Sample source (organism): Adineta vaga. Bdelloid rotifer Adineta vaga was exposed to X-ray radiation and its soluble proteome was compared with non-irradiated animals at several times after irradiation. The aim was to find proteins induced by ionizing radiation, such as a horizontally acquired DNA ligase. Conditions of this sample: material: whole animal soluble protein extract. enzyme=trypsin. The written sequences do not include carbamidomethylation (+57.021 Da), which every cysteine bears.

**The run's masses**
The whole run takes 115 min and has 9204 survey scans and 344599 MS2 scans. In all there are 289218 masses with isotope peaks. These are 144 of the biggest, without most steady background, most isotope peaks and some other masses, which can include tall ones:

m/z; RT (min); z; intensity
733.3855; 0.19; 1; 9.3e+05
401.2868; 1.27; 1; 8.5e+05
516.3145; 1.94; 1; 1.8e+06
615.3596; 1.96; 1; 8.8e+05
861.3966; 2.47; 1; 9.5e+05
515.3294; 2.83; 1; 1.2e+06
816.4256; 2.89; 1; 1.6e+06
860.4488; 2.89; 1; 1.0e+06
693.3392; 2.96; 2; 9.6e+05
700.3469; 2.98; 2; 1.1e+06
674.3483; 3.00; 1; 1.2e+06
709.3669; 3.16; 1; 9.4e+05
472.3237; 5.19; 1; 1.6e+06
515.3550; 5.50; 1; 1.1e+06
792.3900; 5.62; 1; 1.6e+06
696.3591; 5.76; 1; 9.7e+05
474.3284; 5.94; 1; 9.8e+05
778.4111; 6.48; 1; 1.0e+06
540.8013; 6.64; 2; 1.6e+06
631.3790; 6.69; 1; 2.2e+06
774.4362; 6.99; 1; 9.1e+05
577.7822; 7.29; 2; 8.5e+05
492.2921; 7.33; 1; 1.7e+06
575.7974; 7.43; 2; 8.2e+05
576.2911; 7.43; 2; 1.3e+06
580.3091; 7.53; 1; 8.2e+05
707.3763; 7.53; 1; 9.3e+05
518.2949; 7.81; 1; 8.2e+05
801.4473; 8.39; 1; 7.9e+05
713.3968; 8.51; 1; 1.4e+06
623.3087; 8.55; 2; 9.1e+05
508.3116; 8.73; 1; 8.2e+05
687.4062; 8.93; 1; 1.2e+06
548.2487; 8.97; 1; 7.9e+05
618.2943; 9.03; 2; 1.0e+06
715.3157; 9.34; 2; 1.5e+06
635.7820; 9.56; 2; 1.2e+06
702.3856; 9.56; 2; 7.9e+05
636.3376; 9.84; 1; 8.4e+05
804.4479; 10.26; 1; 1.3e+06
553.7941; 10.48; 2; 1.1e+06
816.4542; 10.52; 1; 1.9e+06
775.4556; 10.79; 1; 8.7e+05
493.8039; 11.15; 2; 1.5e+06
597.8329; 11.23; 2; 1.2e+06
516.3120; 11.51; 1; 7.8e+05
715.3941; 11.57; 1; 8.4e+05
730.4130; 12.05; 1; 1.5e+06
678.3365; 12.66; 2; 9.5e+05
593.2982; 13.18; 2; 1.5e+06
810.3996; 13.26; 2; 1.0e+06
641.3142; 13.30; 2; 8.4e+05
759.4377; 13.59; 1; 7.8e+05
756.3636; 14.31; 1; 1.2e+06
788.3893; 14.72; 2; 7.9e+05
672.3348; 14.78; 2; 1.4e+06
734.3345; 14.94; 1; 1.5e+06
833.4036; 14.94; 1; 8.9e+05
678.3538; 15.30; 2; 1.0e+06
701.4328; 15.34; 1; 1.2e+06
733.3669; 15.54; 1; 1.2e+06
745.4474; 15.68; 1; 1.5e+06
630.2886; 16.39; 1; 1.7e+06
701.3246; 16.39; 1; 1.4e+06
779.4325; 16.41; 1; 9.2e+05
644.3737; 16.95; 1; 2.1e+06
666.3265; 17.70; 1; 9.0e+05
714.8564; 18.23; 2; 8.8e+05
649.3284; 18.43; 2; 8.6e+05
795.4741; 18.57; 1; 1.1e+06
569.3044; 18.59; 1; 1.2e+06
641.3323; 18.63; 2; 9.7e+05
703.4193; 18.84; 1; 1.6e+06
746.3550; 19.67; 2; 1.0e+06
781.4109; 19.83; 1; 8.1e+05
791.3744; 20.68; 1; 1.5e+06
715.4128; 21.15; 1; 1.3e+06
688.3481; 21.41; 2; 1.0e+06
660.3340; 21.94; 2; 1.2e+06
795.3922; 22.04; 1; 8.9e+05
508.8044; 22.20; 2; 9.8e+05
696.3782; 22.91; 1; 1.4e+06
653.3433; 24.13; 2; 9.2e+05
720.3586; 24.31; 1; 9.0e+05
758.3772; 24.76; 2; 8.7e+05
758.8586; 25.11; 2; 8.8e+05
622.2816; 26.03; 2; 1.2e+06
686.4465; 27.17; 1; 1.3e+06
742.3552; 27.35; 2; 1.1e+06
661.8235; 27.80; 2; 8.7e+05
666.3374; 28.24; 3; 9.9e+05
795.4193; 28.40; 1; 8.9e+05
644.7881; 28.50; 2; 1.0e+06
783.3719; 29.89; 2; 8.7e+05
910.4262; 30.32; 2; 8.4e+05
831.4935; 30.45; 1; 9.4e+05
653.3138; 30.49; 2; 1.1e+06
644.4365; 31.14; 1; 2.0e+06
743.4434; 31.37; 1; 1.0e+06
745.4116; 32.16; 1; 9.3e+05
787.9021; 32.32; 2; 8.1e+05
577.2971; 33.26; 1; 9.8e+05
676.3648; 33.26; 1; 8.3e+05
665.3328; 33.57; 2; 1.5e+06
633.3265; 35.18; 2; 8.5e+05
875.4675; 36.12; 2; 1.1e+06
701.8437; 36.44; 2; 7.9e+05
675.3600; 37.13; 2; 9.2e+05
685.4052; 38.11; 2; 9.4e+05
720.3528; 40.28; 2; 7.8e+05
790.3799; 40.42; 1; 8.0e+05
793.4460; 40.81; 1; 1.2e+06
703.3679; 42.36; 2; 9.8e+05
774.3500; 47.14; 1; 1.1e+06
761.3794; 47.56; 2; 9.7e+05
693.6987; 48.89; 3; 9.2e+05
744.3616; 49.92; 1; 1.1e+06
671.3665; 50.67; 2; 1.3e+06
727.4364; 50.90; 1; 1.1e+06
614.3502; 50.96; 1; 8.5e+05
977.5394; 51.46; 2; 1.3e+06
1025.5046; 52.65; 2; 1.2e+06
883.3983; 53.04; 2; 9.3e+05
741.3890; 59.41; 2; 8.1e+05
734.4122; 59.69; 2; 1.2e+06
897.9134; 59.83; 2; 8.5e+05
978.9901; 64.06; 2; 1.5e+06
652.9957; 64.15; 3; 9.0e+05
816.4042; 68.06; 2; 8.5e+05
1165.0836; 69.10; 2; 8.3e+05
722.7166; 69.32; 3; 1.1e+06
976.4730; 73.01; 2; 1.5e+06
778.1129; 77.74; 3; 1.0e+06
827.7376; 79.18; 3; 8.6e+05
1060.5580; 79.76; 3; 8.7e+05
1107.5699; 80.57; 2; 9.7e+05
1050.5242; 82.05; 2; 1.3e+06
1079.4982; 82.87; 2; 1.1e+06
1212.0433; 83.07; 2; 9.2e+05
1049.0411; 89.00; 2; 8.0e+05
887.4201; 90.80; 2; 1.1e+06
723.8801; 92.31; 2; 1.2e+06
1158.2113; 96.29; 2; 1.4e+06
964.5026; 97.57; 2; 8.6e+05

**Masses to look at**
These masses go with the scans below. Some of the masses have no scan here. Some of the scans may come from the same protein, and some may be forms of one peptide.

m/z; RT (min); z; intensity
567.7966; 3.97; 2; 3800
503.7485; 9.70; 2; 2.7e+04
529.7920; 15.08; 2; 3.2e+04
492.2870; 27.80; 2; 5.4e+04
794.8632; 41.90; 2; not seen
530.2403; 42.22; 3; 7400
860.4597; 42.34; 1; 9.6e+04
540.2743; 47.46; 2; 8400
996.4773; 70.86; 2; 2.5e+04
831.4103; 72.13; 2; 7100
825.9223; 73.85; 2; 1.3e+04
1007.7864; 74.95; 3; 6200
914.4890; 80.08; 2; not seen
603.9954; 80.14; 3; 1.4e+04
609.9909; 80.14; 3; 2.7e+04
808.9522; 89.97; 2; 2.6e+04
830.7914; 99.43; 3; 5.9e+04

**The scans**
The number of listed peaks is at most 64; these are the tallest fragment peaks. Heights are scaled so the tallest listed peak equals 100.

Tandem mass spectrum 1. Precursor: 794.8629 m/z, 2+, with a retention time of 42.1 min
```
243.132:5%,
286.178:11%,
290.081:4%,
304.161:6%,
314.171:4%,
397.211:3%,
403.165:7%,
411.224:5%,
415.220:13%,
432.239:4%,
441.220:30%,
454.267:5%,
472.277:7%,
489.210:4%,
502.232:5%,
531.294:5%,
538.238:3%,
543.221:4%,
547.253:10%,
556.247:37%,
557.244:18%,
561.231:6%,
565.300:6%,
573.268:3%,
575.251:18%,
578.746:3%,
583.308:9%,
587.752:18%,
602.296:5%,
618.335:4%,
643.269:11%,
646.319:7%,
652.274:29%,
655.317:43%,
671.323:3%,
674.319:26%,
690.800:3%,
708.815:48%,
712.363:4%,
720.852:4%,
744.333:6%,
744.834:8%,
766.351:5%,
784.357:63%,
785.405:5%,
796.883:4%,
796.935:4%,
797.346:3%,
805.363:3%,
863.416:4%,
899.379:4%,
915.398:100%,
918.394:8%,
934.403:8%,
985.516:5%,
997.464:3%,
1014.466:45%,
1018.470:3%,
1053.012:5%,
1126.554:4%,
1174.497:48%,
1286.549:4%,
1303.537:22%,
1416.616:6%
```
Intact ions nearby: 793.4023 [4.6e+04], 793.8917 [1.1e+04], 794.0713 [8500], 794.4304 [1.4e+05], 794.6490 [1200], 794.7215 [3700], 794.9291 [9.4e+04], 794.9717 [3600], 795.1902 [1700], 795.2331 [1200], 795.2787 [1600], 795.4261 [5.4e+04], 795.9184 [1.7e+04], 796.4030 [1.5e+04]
Fragment matches: 243.132 (internal-LE) | 286.178 (b3) | 290.081 (internal-EC) | 304.161 (y2) | 314.171 (internal-ALE) | 397.211 (b4-H2O) | 403.165 (internal-LEC) | 415.220 (b4) | 441.220 (y3) | 502.232 (internal-LECV) | 538.238 (y4-H2O) | 547.253 (a5) | 556.247 (y4) | 557.244 (b5-H2O) | 575.251 (b5) | 578.746 (y9-H2O 2+) | 587.752 (y9 2+) | 646.319 (a6) | 652.274 (y10 2+) | 655.317 (y5) | 674.319 (b6) | 708.815 (y11 2+) | 744.333 (y12 2+) | 744.834 (y12 2+ M+1) | 766.351 (y6-H2O) | 784.357 (y6) | 805.363 (b7) | 915.398 (y7) | 934.403 (b8) | 1014.466 (y8) | 1174.497 (y9) | 1303.537 (y10) | 1416.616 (y11)
Best candidate: TALECVMEVDHER
Confidence: 0.99
Protein: ABC transporter domain-containing protein (EDS130_LOCUS19177, A0A814MWV0, Adineta ricciae)

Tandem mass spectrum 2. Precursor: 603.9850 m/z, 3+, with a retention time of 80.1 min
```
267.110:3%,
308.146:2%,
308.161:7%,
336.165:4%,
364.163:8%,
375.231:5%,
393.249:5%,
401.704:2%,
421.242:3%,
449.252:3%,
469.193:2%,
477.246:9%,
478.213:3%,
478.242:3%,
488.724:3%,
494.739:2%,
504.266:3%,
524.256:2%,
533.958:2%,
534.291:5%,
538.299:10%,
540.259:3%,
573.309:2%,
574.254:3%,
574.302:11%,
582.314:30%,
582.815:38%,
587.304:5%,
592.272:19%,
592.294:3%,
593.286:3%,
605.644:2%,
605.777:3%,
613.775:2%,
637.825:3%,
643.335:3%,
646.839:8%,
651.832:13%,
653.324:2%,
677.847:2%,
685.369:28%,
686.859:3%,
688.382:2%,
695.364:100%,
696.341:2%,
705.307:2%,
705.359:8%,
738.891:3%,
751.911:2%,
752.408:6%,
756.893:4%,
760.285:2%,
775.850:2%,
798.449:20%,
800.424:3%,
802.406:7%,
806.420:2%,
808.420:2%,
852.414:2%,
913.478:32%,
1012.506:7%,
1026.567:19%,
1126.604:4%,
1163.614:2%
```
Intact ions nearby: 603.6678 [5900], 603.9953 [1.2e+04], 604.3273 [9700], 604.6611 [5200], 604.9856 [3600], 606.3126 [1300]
Fragment matches: 267.110 (internal-EH) | 308.161 (b3) | 364.163 (internal-PEH) | 375.231 (y3) | 393.249 (a4) | 421.242 (b4) | 449.252 (b8 2+) | 477.246 (internal-IPEH) | 533.958 (y13 3+) | 538.299 (y4) | 573.309 (y9-H2O 2+) | 574.302 (internal-PIPEH) | 582.314 (y9 2+) | 582.815 (y9 2+ M+1) | 592.272 (internal-PEHID) | 637.825 (y10-H2O 2+) | 646.839 (y10 2+) | 685.369 (y5) | 686.859 (y11-NH3 2+) | 695.364 (y11 2+) | 705.359 (internal-PEHIDI) | 751.911 (y12 2+) | 798.449 (y6) | 800.424 (y13 2+) | 913.478 (y7) | 1012.506 (b9) | 1026.567 (y8) | 1163.614 (y9)
Best candidate: [Glu->pyro-Glu]-EVPIPEHIDIFYLSR
Confidence: 0.75
Next best: none of these (0.25)
Protein: ABC transporter domain-containing protein (EDS130_LOCUS19177, A0A814MWV0, Adineta ricciae), if the peptide is right

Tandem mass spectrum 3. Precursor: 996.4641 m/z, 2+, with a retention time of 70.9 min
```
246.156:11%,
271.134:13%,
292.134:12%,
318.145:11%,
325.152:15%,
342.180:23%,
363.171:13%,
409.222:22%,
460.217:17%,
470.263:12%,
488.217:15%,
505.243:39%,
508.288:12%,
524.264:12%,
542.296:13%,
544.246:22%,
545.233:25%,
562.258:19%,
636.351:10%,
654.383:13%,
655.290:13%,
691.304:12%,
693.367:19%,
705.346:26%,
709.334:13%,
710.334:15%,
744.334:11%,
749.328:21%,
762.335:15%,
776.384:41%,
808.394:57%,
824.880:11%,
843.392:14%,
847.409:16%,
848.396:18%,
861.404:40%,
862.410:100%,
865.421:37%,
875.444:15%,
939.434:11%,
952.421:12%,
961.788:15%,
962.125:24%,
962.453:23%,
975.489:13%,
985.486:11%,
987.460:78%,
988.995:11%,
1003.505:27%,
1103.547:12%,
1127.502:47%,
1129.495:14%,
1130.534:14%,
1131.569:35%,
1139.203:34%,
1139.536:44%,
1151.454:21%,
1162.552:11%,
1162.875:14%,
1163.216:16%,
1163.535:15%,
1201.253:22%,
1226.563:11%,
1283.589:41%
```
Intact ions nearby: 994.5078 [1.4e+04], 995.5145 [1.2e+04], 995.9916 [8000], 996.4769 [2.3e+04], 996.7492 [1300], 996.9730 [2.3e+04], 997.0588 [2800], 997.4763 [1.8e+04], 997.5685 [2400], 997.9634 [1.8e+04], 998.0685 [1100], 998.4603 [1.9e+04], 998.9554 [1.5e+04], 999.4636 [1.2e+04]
Fragment matches: none made
Best candidate: no reliable match

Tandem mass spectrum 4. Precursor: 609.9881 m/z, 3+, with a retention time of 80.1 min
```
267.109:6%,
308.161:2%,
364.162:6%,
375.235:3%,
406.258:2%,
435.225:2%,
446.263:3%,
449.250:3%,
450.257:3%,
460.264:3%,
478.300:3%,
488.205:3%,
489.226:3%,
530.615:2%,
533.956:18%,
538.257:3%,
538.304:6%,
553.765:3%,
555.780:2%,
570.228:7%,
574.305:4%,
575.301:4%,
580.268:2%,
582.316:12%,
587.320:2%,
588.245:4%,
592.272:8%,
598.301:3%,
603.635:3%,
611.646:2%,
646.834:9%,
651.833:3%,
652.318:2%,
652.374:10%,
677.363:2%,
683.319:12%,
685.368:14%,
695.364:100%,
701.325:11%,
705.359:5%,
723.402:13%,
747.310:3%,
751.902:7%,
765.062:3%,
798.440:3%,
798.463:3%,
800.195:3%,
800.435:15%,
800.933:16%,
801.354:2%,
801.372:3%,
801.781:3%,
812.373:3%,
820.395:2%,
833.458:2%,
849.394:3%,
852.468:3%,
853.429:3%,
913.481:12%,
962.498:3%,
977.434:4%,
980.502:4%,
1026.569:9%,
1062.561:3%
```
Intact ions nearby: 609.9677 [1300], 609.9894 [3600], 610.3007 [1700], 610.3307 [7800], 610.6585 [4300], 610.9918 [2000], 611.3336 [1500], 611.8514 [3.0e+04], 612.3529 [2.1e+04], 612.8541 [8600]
Fragment matches: 267.109 (internal-EH) | 308.161 (b3-H2O) | 364.162 (internal-PEH) | 375.235 (y3) | 449.250 (b8-H2O 2+) | 533.956 (y13 3+) | 538.304 (y4) | 582.316 (y9 2+) | 592.272 (internal-PEHID) | 646.834 (y10 2+) | 685.368 (y5) | 695.364 (y11 2+) | 705.359 (internal-PEHIDI) | 751.902 (y12 2+) | 798.440 (y6) | 800.435 (y13 2+) | 800.933 (y13 2+ M+1) | 913.481 (y7) | 1026.569 (y8)
Best candidate: EVPIPEHIDIFYLSR
Confidence: 0.90
Protein: ABC transporter domain-containing protein (EDS130_LOCUS19177, A0A814MWV0, Adineta ricciae)

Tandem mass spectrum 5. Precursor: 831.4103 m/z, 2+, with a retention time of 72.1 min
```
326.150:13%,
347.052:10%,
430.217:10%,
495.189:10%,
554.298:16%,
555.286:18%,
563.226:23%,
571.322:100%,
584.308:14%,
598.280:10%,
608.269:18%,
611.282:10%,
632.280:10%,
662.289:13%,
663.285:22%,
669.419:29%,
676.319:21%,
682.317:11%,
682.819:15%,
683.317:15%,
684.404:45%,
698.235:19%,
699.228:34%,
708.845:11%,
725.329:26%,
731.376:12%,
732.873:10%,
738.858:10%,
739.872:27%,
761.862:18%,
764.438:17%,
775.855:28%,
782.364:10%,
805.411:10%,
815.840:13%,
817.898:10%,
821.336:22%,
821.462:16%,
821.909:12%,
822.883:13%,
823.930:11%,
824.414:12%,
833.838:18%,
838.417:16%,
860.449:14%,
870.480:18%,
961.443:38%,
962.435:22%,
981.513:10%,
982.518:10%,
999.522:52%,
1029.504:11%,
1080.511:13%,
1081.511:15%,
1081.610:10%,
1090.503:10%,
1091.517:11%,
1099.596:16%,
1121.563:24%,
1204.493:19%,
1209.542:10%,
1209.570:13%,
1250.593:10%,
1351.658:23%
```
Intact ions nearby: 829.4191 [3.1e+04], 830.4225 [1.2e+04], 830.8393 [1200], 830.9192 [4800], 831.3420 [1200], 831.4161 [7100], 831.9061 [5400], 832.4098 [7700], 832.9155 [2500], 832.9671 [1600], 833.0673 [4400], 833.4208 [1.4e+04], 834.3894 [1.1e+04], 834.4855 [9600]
Fragment matches: none made
Best candidate: unassigned

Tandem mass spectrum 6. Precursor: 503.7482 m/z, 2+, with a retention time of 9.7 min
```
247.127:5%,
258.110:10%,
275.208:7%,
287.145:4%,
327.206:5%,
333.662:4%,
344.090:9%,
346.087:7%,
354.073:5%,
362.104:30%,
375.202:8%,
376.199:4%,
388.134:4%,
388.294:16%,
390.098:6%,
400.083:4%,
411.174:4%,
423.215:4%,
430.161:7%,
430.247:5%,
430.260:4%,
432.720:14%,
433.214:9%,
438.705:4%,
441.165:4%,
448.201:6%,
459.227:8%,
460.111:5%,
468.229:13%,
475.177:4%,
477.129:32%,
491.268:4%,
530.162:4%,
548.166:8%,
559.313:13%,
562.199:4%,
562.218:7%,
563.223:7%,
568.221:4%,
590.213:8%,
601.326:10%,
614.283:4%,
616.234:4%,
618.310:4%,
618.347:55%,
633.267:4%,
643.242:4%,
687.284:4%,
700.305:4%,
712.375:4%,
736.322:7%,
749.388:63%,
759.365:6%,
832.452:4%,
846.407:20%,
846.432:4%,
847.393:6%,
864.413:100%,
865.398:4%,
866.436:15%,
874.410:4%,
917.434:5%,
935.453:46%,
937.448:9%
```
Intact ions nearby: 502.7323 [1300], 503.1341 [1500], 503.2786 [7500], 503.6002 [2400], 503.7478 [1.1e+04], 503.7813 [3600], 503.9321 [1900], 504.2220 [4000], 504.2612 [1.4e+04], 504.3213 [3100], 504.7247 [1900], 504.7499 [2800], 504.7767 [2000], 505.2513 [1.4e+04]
Fragment matches: 258.110 (b3) | 275.208 (y2) | 362.104 (internal-DMD) | 375.202 (y6 2+) | 388.294 (y3) | 459.227 (y8-H2O 2+) | 468.229 (y8 2+) | 477.129 (internal-DMDD) | 601.326 (y5-NH3) | 618.347 (y5) | 749.388 (y6) | 846.407 (y7-H2O) | 847.393 (y7-NH3) | 864.413 (y7) | 917.434 (y8-H2O) | 935.453 (y8)
Best candidate: AADMDDLKK
Confidence: 0.99
Protein: Sodium/potassium-transporting ATPase subunit alpha (EDS130_LOCUS30765, A0A815DXA5, Adineta ricciae)

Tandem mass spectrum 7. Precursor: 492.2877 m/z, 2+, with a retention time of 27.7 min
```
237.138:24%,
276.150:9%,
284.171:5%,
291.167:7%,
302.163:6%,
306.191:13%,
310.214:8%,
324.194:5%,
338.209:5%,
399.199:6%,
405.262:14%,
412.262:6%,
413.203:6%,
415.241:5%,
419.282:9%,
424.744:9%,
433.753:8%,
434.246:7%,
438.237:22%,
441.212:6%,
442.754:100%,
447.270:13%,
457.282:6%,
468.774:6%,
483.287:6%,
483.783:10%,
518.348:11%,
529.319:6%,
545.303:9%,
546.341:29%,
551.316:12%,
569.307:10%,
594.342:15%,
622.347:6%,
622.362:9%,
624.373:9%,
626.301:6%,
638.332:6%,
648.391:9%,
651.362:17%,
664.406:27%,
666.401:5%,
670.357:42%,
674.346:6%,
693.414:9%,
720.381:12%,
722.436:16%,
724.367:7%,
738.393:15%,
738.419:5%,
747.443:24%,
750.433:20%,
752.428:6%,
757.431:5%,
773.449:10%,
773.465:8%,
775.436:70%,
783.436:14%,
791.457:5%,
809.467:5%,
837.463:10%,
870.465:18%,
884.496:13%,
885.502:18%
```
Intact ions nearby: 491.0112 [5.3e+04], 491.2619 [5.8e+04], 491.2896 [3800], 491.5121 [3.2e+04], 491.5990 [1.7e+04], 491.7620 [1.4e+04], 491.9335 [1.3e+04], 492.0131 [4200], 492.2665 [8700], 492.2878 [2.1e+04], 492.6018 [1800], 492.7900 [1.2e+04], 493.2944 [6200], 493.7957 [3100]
Fragment matches: none made
Best candidate: none found

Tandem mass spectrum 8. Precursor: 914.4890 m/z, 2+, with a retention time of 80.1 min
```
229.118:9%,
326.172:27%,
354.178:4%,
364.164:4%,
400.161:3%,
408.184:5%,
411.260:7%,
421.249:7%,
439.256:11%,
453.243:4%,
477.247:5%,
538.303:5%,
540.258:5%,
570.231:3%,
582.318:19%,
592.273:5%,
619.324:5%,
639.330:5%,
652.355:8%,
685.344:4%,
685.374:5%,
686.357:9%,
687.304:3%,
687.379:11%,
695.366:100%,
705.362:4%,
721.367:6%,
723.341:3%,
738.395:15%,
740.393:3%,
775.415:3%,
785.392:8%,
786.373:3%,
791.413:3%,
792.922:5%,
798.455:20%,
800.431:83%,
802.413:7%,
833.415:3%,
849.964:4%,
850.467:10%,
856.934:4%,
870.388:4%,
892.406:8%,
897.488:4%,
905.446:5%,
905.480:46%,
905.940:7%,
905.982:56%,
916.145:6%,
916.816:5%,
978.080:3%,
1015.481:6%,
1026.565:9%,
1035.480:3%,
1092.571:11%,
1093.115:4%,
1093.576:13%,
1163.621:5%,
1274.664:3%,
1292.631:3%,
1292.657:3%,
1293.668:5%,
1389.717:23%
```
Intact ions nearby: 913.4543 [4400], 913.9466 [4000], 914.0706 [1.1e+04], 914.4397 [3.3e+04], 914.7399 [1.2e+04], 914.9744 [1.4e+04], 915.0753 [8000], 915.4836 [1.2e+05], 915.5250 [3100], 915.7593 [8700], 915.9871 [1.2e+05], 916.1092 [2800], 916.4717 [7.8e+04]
Same neutral mass as scan 4, at another charge and at about the same time. Recurring here: that scan's y4, y5, y6, y8, y9 2+, y11 2+ and y13 2+.
Fragment matches: 229.118 (b2) | 326.172 (b3) | 364.164 (internal-PEH) | 411.260 (a4) | 421.249 (b4-H2O) | 439.256 (b4) | 477.247 (internal-IPEH) | 538.303 (y4) | 582.318 (y9 2+) | 592.273 (internal-PEHID) | 685.374 (y5) | 686.357 (y11-H2O 2+) | 687.379 (internal-PIPEHI) | 695.366 (y11 2+) | 705.362 (internal-PEHIDI) | 791.413 (y13-H2O 2+) | 798.455 (y6) | 800.431 (y13 2+) | 802.413 (b7) | 849.964 (y14 2+) | 897.488 (b8-H2O) | 905.480 (prec-H2O 2+) | 905.982 (prec-NH3 2+) | 1026.565 (y8) | 1163.621 (y9) | 1274.664 (y10-H2O) | 1292.657 (y10) | 1293.668 (y10 M+1) | 1389.717 (y11)
Best candidate: EVPIPEHIDIFYLSR
Confidence: 0.99
Protein: ABC transporter domain-containing protein (EDS130_LOCUS19177, A0A814MWV0, Adineta ricciae)
Another precursor seems to contribute: WPGQAVVPPISMATTFK (2+), giving 540.258 (b5) | 639.330 (b6) | 738.395 (b7) | 785.392 (y7) | 1092.571 (y10)

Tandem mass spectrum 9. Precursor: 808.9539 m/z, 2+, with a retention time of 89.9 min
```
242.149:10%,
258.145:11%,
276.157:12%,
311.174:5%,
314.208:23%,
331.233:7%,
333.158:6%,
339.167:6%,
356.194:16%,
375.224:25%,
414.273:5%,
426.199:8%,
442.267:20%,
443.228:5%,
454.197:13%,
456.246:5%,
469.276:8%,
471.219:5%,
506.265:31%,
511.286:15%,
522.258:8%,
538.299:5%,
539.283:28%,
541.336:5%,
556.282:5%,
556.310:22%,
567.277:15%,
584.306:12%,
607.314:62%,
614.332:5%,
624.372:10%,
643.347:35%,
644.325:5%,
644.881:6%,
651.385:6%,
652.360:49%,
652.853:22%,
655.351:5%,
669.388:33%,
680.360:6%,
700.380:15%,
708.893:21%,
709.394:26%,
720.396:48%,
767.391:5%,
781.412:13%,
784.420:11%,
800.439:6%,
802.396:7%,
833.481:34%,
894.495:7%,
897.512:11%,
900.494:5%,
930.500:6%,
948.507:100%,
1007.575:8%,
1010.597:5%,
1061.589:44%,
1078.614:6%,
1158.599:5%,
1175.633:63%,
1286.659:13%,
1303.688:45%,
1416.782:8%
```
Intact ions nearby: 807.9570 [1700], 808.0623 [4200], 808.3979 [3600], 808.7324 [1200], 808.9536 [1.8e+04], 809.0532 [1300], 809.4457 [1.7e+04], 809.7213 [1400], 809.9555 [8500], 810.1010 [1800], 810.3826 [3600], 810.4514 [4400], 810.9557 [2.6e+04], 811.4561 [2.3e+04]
Fragment matches: 242.149 (internal-IQ) | 258.145 (y2-H2O) | 276.157 (y2) | 314.208 (b3) | 356.194 (internal-IQN) | 375.224 (y3) | 414.273 (a4) | 442.267 (b4) | 456.246 (internal-NLDL) | 469.276 (internal-LIQN) | 471.219 (internal-QNLD) | 506.265 (y4) | 538.299 (b5-H2O) | 539.283 (b5-NH3) | 556.310 (b5) | 607.314 (y5) | 643.347 (y11-H2O 2+) | 651.385 (b6-H2O) | 669.388 (b6) | 700.380 (y12-NH3 2+) | 708.893 (y12 2+) | 709.394 (y12 2+ M+1) | 720.396 (y6) | 767.391 (b7-NH3) | 784.420 (b7) | 800.439 (prec-NH3 2+) | 833.481 (y7) | 897.512 (b8) | 930.500 (y8-H2O) | 948.507 (y8) | 1010.597 (b9) | 1061.589 (y9) | 1158.599 (y10-NH3) | 1175.633 (y10) | 1286.659 (y11-NH3) | 1303.688 (y11) | 1416.782 (y12)
Best candidate: SLIQNLDLLTMVEK
Confidence: 0.99
Protein: ABC transporter domain-containing protein (EDS130_LOCUS19177, A0A814MWV0, Adineta ricciae)

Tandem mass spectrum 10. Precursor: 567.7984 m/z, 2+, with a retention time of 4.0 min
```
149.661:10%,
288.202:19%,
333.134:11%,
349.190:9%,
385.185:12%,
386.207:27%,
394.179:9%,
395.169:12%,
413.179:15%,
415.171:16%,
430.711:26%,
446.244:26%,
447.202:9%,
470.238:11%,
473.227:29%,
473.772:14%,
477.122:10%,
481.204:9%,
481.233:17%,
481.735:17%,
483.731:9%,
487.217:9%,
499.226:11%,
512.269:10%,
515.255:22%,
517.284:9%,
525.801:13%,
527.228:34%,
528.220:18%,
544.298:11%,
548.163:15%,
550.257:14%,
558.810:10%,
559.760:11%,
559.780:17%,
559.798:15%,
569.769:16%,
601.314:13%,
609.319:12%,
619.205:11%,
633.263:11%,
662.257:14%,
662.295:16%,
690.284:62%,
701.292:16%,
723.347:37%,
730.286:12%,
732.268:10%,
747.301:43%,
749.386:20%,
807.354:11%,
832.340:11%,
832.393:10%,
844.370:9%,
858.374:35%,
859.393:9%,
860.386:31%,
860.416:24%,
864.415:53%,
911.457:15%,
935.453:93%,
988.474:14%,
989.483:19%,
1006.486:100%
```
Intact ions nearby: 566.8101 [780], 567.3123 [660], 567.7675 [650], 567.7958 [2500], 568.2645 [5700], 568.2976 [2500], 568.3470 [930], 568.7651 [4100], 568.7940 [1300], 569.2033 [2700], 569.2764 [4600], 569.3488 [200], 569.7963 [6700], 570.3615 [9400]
Relative to scan 6, this peptide measures about 128.10 Da heavier. Shared peaks include that scan's y6, y7 and y8. Shifted by that mass: scan 6's b3 to 386.207 (b4 here).
Fragment matches: 386.207 (b4) | 601.314 (y5-NH3) | 747.301 (b7) | 749.386 (y6) | 832.393 (a8) | 860.386 (b8) | 864.415 (y7) | 935.453 (y8) | 988.474 (b9) | 1006.486 (y9)
Best candidate: KAADMDDLKK
Confidence: 0.99
Protein: Sodium/potassium-transporting ATPase subunit alpha (EDS130_LOCUS30765, A0A815DXA5, Adineta ricciae)

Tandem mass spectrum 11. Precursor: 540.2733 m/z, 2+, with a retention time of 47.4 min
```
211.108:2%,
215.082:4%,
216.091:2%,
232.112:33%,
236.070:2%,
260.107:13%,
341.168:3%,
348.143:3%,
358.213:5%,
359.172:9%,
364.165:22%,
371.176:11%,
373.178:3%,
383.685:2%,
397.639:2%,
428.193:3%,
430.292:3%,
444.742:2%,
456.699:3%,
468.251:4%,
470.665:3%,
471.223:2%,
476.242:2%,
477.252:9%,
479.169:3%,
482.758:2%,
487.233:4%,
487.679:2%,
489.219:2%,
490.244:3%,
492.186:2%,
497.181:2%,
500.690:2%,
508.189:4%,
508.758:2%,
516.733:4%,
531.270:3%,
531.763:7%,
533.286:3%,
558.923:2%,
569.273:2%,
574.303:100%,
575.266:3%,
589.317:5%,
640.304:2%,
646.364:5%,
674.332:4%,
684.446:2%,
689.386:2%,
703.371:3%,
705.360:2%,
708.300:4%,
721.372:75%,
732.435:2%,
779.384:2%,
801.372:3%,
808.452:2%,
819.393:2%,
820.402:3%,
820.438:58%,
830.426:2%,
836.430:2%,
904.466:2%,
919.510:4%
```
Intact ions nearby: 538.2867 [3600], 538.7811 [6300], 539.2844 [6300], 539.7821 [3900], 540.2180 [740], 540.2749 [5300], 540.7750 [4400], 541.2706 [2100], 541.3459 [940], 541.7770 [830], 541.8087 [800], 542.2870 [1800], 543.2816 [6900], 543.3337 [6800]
Fragment matches: 232.112 (a2) | 260.107 (b2) | 341.168 (b3-H2O) | 358.213 (internal-FPL) | 359.172 (b3) | 364.165 (y3) | 371.176 (internal-PLC) | 477.252 (y4) | 531.270 (prec-H2O 2+) | 531.763 (prec-NH3 2+) | 574.303 (y5) | 721.372 (y6) | 820.438 (y7) | 919.510 (y8)
Best candidate: CVVFPLCGK
Confidence: 0.99
Protein: thiopurine S-methyltransferase (XAT740_LOCUS43963, A0A815Y265, Adineta ricciae)

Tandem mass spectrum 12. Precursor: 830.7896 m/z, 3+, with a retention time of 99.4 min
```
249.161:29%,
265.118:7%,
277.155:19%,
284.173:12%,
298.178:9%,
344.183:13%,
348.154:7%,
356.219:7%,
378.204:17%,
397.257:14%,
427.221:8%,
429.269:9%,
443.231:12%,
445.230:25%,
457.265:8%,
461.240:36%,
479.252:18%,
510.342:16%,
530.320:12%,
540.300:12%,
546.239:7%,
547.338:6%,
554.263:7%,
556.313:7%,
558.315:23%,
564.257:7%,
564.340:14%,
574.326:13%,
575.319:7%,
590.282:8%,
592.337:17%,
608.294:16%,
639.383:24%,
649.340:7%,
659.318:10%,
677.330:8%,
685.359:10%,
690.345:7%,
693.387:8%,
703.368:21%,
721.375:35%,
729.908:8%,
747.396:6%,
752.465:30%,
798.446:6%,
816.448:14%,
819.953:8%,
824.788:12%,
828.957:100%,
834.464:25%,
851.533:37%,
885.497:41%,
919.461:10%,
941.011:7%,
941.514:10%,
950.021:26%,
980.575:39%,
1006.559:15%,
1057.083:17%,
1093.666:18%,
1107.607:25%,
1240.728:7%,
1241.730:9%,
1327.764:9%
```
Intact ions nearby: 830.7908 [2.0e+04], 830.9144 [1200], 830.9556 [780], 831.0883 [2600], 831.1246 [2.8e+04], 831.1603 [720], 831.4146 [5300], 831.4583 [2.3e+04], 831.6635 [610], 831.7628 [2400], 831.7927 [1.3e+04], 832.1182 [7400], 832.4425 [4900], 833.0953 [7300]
Fragment matches: 249.161 (a2) | 277.155 (b2) | 344.183 (internal-TIE) | 356.219 (internal-IEL) | 378.204 (b3) | 429.269 (internal-LTTI) | 445.230 (internal-ELTT) | 457.265 (internal-LTIE) | 530.320 (y4) | 693.387 (y11 2+) | 816.448 (b7-H2O) | 819.953 (y14-H2O 2+) | 824.788 (prec-H2O 3+) | 828.957 (y14 2+) | 834.464 (b7) | 1057.083 (y18 2+) | 1107.607 (y19 2+)
Best candidate: YLTIELTTIGIDGQKWQELIR
Confidence: 0.15
Next best: YLTIETLTIGIDGQKWQELIR (0.10); none of these (0.75)
Two adjacent residues could be the other way round.
Protein: F-box domain-containing protein (EDS130_LOCUS28393, A0A815AJL5, Adineta ricciae), if the peptide is right

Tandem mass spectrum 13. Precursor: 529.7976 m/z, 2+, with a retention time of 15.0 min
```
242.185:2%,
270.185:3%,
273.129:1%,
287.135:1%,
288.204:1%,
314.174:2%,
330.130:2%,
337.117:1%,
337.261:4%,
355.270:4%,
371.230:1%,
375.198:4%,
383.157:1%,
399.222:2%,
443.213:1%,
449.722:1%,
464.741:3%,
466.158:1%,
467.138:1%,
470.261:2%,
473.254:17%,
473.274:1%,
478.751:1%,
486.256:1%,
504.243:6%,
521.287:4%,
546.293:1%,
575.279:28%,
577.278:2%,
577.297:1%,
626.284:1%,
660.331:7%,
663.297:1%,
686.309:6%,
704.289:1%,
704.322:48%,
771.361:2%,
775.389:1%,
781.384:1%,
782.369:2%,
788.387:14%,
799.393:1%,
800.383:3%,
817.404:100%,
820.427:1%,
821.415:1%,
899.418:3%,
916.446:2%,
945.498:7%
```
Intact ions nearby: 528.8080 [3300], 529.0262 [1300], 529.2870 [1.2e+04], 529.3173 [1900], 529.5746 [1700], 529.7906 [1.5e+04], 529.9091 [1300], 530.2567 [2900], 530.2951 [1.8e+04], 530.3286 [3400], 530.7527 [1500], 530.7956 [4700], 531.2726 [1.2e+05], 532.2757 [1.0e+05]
Fragment matches: 242.185 (b2) | 287.135 (y2-NH3) | 330.130 (internal-EAE) | 337.261 (b3-H2O) | 355.270 (b3) | 371.230 (internal-KLE) | 375.198 (y3) | 443.213 (internal-LEAE) | 464.741 (y8-NH3 2+) | 473.254 (y8 2+) | 504.243 (y4) | 521.287 (prec-NH3 2+) | 575.279 (y5) | 686.309 (y6-H2O) | 704.322 (y6) | 799.393 (y7-H2O) | 800.383 (y7-NH3) | 817.404 (y7) | 945.498 (y8)
Best candidate: IKLEAEAER
Confidence: 0.99
Protein: ABC transporter domain-containing protein (EDS130_LOCUS19177, A0A814MWV0, Adineta ricciae)

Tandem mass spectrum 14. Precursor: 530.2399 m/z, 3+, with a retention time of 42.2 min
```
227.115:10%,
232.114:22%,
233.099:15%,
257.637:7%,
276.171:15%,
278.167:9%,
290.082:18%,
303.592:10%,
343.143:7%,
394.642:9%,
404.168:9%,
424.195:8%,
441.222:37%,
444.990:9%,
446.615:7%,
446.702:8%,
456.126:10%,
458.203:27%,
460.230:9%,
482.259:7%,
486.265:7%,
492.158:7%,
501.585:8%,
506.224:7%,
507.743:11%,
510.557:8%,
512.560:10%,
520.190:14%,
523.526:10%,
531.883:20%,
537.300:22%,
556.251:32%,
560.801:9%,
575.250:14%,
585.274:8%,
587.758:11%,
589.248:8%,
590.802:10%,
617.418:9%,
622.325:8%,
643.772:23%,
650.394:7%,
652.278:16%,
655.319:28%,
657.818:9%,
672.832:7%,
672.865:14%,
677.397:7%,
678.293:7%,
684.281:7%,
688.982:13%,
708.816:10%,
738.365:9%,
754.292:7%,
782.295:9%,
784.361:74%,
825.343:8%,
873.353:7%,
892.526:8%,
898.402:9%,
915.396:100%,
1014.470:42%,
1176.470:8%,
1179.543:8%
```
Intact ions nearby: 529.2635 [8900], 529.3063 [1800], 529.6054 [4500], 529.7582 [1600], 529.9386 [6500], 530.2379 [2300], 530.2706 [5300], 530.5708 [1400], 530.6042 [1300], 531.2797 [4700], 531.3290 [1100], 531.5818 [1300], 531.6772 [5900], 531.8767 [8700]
The same neutral mass as scan 1, in a different charge state and at about the same time. Recurring here: that scan's y4, y5, y6, y7, y8, y9 2+, y10 2+ and y11 2+.
Fragment matches: 290.082 (internal-EC) | 424.195 (y3-NH3) | 441.222 (y3) | 458.203 (y7 2+) | 507.743 (y8 2+) | 520.190 (internal-ECVM) | 556.251 (y4) | 575.250 (b5) | 587.758 (y9 2+) | 643.772 (y10-NH3 2+) | 652.278 (y10 2+) | 655.319 (y5) | 708.816 (y11 2+) | 784.361 (y6) | 915.396 (y7) | 1014.470 (y8)
Best candidate: TALECVMEVDHER
Confidence: 0.99
Protein: ABC transporter domain-containing protein (EDS130_LOCUS19177, A0A814MWV0, Adineta ricciae)

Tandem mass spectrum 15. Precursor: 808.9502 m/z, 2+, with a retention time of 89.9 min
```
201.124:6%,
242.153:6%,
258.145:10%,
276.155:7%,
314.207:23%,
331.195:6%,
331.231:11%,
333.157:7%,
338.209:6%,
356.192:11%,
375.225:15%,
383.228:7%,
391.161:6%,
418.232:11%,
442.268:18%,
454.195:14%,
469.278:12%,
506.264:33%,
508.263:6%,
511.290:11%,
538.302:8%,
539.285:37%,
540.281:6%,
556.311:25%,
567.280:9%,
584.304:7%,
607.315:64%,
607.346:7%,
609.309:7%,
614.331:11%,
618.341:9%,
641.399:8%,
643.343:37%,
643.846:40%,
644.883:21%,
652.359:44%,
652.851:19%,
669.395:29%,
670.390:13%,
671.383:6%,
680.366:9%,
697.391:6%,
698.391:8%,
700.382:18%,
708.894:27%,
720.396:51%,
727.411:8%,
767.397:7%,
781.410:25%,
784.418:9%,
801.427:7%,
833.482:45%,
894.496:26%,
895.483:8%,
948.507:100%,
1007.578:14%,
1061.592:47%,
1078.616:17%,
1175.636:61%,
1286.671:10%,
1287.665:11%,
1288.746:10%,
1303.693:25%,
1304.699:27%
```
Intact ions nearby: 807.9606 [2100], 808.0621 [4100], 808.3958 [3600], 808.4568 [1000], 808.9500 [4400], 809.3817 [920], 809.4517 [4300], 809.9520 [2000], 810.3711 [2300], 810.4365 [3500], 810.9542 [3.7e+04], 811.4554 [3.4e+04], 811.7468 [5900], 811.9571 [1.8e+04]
Same precursor as scan 9 and at about the same time. Shared peaks include that scan's y5, y6, y7, y8, y9, y10, y11 and y12 2+.
Fragment matches: 201.124 (b2) | 242.153 (internal-IQ) | 258.145 (y2-H2O) | 276.155 (y2) | 314.207 (b3) | 356.192 (internal-IQN) | 375.225 (y3) | 442.268 (b4) | 469.278 (internal-LIQN) | 506.264 (y4) | 538.302 (b5-H2O) | 539.285 (b5-NH3) | 556.311 (b5) | 607.315 (y5) | 641.399 (a6) | 643.343 (y11-H2O 2+) | 643.846 (y11-NH3 2+) | 652.359 (y11 2+) | 669.395 (b6) | 700.382 (y12-NH3 2+) | 708.894 (y12 2+) | 720.396 (y6) | 767.397 (b7-NH3) | 784.418 (b7) | 833.482 (y7) | 948.507 (y8) | 1061.592 (y9) | 1175.636 (y10) | 1286.671 (y11-NH3) | 1287.665 (y11-NH3 M+1) | 1303.693 (y11) | 1304.699 (y11 M+1)
Best candidate: SLIQNLDLLTMVEK
Confidence: 0.99
Protein: ABC transporter domain-containing protein (EDS130_LOCUS19177, A0A814MWV0, Adineta ricciae)

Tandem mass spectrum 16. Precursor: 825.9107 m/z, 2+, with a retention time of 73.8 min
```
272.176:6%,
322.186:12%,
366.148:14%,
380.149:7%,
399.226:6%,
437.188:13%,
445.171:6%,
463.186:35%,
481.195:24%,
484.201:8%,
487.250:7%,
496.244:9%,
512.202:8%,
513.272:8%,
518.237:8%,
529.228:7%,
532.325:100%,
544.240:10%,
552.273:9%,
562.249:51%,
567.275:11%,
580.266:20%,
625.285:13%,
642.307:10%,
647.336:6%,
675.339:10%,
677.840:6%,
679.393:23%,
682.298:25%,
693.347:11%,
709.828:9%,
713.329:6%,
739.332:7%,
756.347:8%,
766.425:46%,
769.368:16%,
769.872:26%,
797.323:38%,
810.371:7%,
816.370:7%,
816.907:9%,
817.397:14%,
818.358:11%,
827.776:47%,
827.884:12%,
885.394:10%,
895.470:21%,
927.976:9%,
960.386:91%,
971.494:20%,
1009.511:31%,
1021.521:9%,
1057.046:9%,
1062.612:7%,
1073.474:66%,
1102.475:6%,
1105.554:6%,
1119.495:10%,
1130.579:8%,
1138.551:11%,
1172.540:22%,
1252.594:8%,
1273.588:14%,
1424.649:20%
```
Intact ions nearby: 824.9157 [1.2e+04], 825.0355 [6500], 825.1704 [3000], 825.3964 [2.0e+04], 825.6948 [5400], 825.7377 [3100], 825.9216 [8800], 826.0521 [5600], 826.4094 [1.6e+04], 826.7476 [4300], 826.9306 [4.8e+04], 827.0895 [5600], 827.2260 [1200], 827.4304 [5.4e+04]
Fragment matches: 322.186 (y2) | 399.226 (b4) | 496.244 (b5-NH3) | 513.272 (b5) | 532.325 (y4) | 625.285 (b6-NH3) | 642.307 (b6) | 679.393 (y5) | 739.332 (b7-NH3) | 756.347 (b7) | 766.425 (y6) | 769.368 (y13 2+) | 769.872 (y13 2+ M+1) | 816.907 (prec-H2O 2+) | 817.397 (prec-NH3 2+) | 885.394 (b8) | 895.470 (y7) | 1009.511 (y8) | 1102.475 (b10-NH3) | 1119.495 (b10) | 1138.551 (y9) | 1252.594 (y10) | 1424.649 (y12)
Best candidate: LLGDNENESFPIFR
Confidence: 0.99
Protein: Peptidase C45 hydrolase domain-containing protein (BJG266_LOCUS36358, A0A816B9S9, Adineta steineri)

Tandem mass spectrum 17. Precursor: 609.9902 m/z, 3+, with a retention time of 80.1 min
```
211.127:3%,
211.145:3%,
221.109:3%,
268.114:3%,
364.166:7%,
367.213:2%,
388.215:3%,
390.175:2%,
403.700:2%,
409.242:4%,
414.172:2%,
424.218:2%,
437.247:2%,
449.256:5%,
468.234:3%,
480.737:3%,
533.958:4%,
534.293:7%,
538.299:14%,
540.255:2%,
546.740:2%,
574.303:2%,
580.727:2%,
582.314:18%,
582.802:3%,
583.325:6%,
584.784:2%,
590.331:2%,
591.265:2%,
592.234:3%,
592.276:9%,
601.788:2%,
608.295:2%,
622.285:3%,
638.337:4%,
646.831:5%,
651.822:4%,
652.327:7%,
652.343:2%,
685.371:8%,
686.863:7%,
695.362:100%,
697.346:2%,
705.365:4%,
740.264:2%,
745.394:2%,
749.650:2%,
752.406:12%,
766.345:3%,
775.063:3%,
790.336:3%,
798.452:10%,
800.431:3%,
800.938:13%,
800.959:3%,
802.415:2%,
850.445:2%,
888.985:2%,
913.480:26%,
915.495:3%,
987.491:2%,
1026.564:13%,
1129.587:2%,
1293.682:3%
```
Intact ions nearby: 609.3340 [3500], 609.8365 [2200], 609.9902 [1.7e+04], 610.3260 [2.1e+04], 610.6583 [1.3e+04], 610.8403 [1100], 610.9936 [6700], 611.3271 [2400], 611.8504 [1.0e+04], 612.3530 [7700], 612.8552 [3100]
The same precursor as scan 4 and at about the same time. Shared peaks include scan 4's y6, y7, y8, y9 2+, y10 2+, y11 2+, y13 2+ and y13 3+.
Fragment matches: 211.145 (internal-PI) | 533.958 (y13 3+) | 534.293 (y13 3+ M+1) | 538.299 (y4) | 574.303 (internal-PIPEH) | 582.314 (y9 2+) | 592.276 (internal-PEHID) | 646.831 (y10 2+) | 685.371 (y5) | 695.362 (y11 2+) | 798.452 (y6) | 800.431 (y13 2+) | 802.415 (b7) | 913.480 (y7) | 915.495 (b8) | 1026.564 (y8)
Best candidate: EVPIPEHIDIFYLSR
Confidence: 0.99
Protein: ABC transporter domain-containing protein (EDS130_LOCUS19177, A0A814MWV0, Adineta ricciae)

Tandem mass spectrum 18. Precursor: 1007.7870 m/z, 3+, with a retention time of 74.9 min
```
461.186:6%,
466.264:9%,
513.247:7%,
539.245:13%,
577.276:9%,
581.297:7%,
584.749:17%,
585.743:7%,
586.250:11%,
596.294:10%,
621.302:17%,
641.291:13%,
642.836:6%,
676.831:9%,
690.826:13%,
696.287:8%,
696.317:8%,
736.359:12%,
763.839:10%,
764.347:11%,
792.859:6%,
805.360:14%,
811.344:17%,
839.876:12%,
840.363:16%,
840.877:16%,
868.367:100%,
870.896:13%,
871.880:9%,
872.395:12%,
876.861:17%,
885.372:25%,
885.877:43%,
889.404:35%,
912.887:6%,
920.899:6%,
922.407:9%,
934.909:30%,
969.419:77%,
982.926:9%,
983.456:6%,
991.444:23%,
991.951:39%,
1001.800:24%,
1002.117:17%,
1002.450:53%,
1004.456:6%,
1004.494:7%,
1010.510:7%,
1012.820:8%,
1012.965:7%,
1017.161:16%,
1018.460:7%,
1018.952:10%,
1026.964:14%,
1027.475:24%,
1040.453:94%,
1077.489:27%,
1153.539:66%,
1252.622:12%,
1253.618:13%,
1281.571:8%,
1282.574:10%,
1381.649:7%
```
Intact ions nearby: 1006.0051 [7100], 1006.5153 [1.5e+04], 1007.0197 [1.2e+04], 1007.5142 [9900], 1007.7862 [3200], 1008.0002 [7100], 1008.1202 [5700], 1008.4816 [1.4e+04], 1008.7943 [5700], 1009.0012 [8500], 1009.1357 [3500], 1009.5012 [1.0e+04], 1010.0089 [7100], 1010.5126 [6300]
Fragment matches: 466.264 (y4) | 577.276 (y11 2+) | 581.297 (y5) | 584.749 (b10 2+) | 621.302 (b6) | 641.291 (b11 2+) | 690.826 (b12 2+) | 696.317 (y6) | 763.839 (y14 2+) | 764.347 (y14 2+ M+1) | 805.360 (b14 2+) | 811.344 (y7) | 868.367 (y8) | 870.896 (y16 2+) | 876.861 (b15-NH3 2+) | 885.372 (b15 2+) | 885.877 (b15 2+ M+1) | 934.909 (b16 2+) | 969.419 (y9) | 982.926 (b17-NH3 2+) | 991.444 (b17 2+) | 991.951 (b17 2+ M+1) | 1001.800 (prec-H2O 3+) | 1002.117 (prec-NH3 3+) | 1002.450 (prec-NH3 3+ M+1) | 1018.460 (b18-NH3 2+) | 1018.952 (b18-NH3 2+ M+1) | 1026.964 (b18 2+) | 1027.475 (b18 2+ M+1) | 1040.453 (y10) | 1077.489 (b19 2+) | 1153.539 (y11) | 1252.622 (y12) | 1253.618 (y12 M+1) | 1281.571 (b11) | 1282.574 (b11 M+1)
Best candidate: AHDSPINCLCIVDNCVLATGDDDGYVK
Confidence: 0.99
Protein: WD repeat-containing protein 55 (XAT740_LOCUS51068, A0A816CYC2, Adineta ricciae)

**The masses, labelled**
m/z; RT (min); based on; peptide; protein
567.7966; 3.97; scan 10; KAADMDDLKK; Sodium/potassium-transporting ATPase subunit alpha (A0A815DXA5)
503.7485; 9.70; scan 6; AADMDDLKK; Sodium/potassium-transporting ATPase subunit alpha (A0A815DXA5)
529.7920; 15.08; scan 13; IKLEAEAER; ABC transporter domain-containing protein (A0A814MWV0)
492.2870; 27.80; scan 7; unknown; -
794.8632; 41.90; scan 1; TALECVMEVDHER; ABC transporter domain-containing protein (A0A814MWV0)
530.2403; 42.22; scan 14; TALECVMEVDHER; ABC transporter domain-containing protein (A0A814MWV0)
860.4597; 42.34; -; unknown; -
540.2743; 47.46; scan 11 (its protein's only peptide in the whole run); CVVFPLCGK; thiopurine S-methyltransferase (A0A815Y265) (rests on one peptide)
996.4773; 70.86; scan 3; unknown; -
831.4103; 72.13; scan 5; unknown; -
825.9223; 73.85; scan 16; LLGDNENESFPIFR; Peptidase C45 hydrolase domain-containing protein (A0A816B9S9)
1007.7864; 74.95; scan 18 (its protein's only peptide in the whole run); AHDSPINCLCIVDNCVLATGDDDGYVK; WD repeat-containing protein 55 (A0A816CYC2) (rests on one peptide)
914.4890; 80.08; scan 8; EVPIPEHIDIFYLSR; ABC transporter domain-containing protein (A0A814MWV0)
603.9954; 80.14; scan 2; [Glu->pyro-Glu]-EVPIPEHIDIFYLSR (uncertain); ABC transporter domain-containing protein (A0A814MWV0), if the peptide is right
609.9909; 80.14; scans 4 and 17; EVPIPEHIDIFYLSR; ABC transporter domain-containing protein (A0A814MWV0)
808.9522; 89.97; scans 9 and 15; SLIQNLDLLTMVEK; ABC transporter domain-containing protein (A0A814MWV0)
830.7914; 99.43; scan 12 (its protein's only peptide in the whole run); YLTIELTTIGIDGQKWQELIR (only a guess); F-box domain-containing protein (A0A815AJL5), if the peptide is right (rests on one peptide)

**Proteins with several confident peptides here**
- Scans 1, 4, 8, 9, 13, 14, 15 and 17: 4 peptides of ABC transporter domain-containing protein (EDS130_LOCUS19177, A0A814MWV0, Adineta ricciae). These scans cover residues 80-93, 163-177 and 185-206 of its 215 residues. Scan 2 may belong here too.
- Scans 6 and 10: 2 peptides of Sodium/potassium-transporting ATPase subunit alpha (EDS130_LOCUS30765, A0A815DXA5, Adineta ricciae). These scans cover residues 70-79 of its 1073 residues.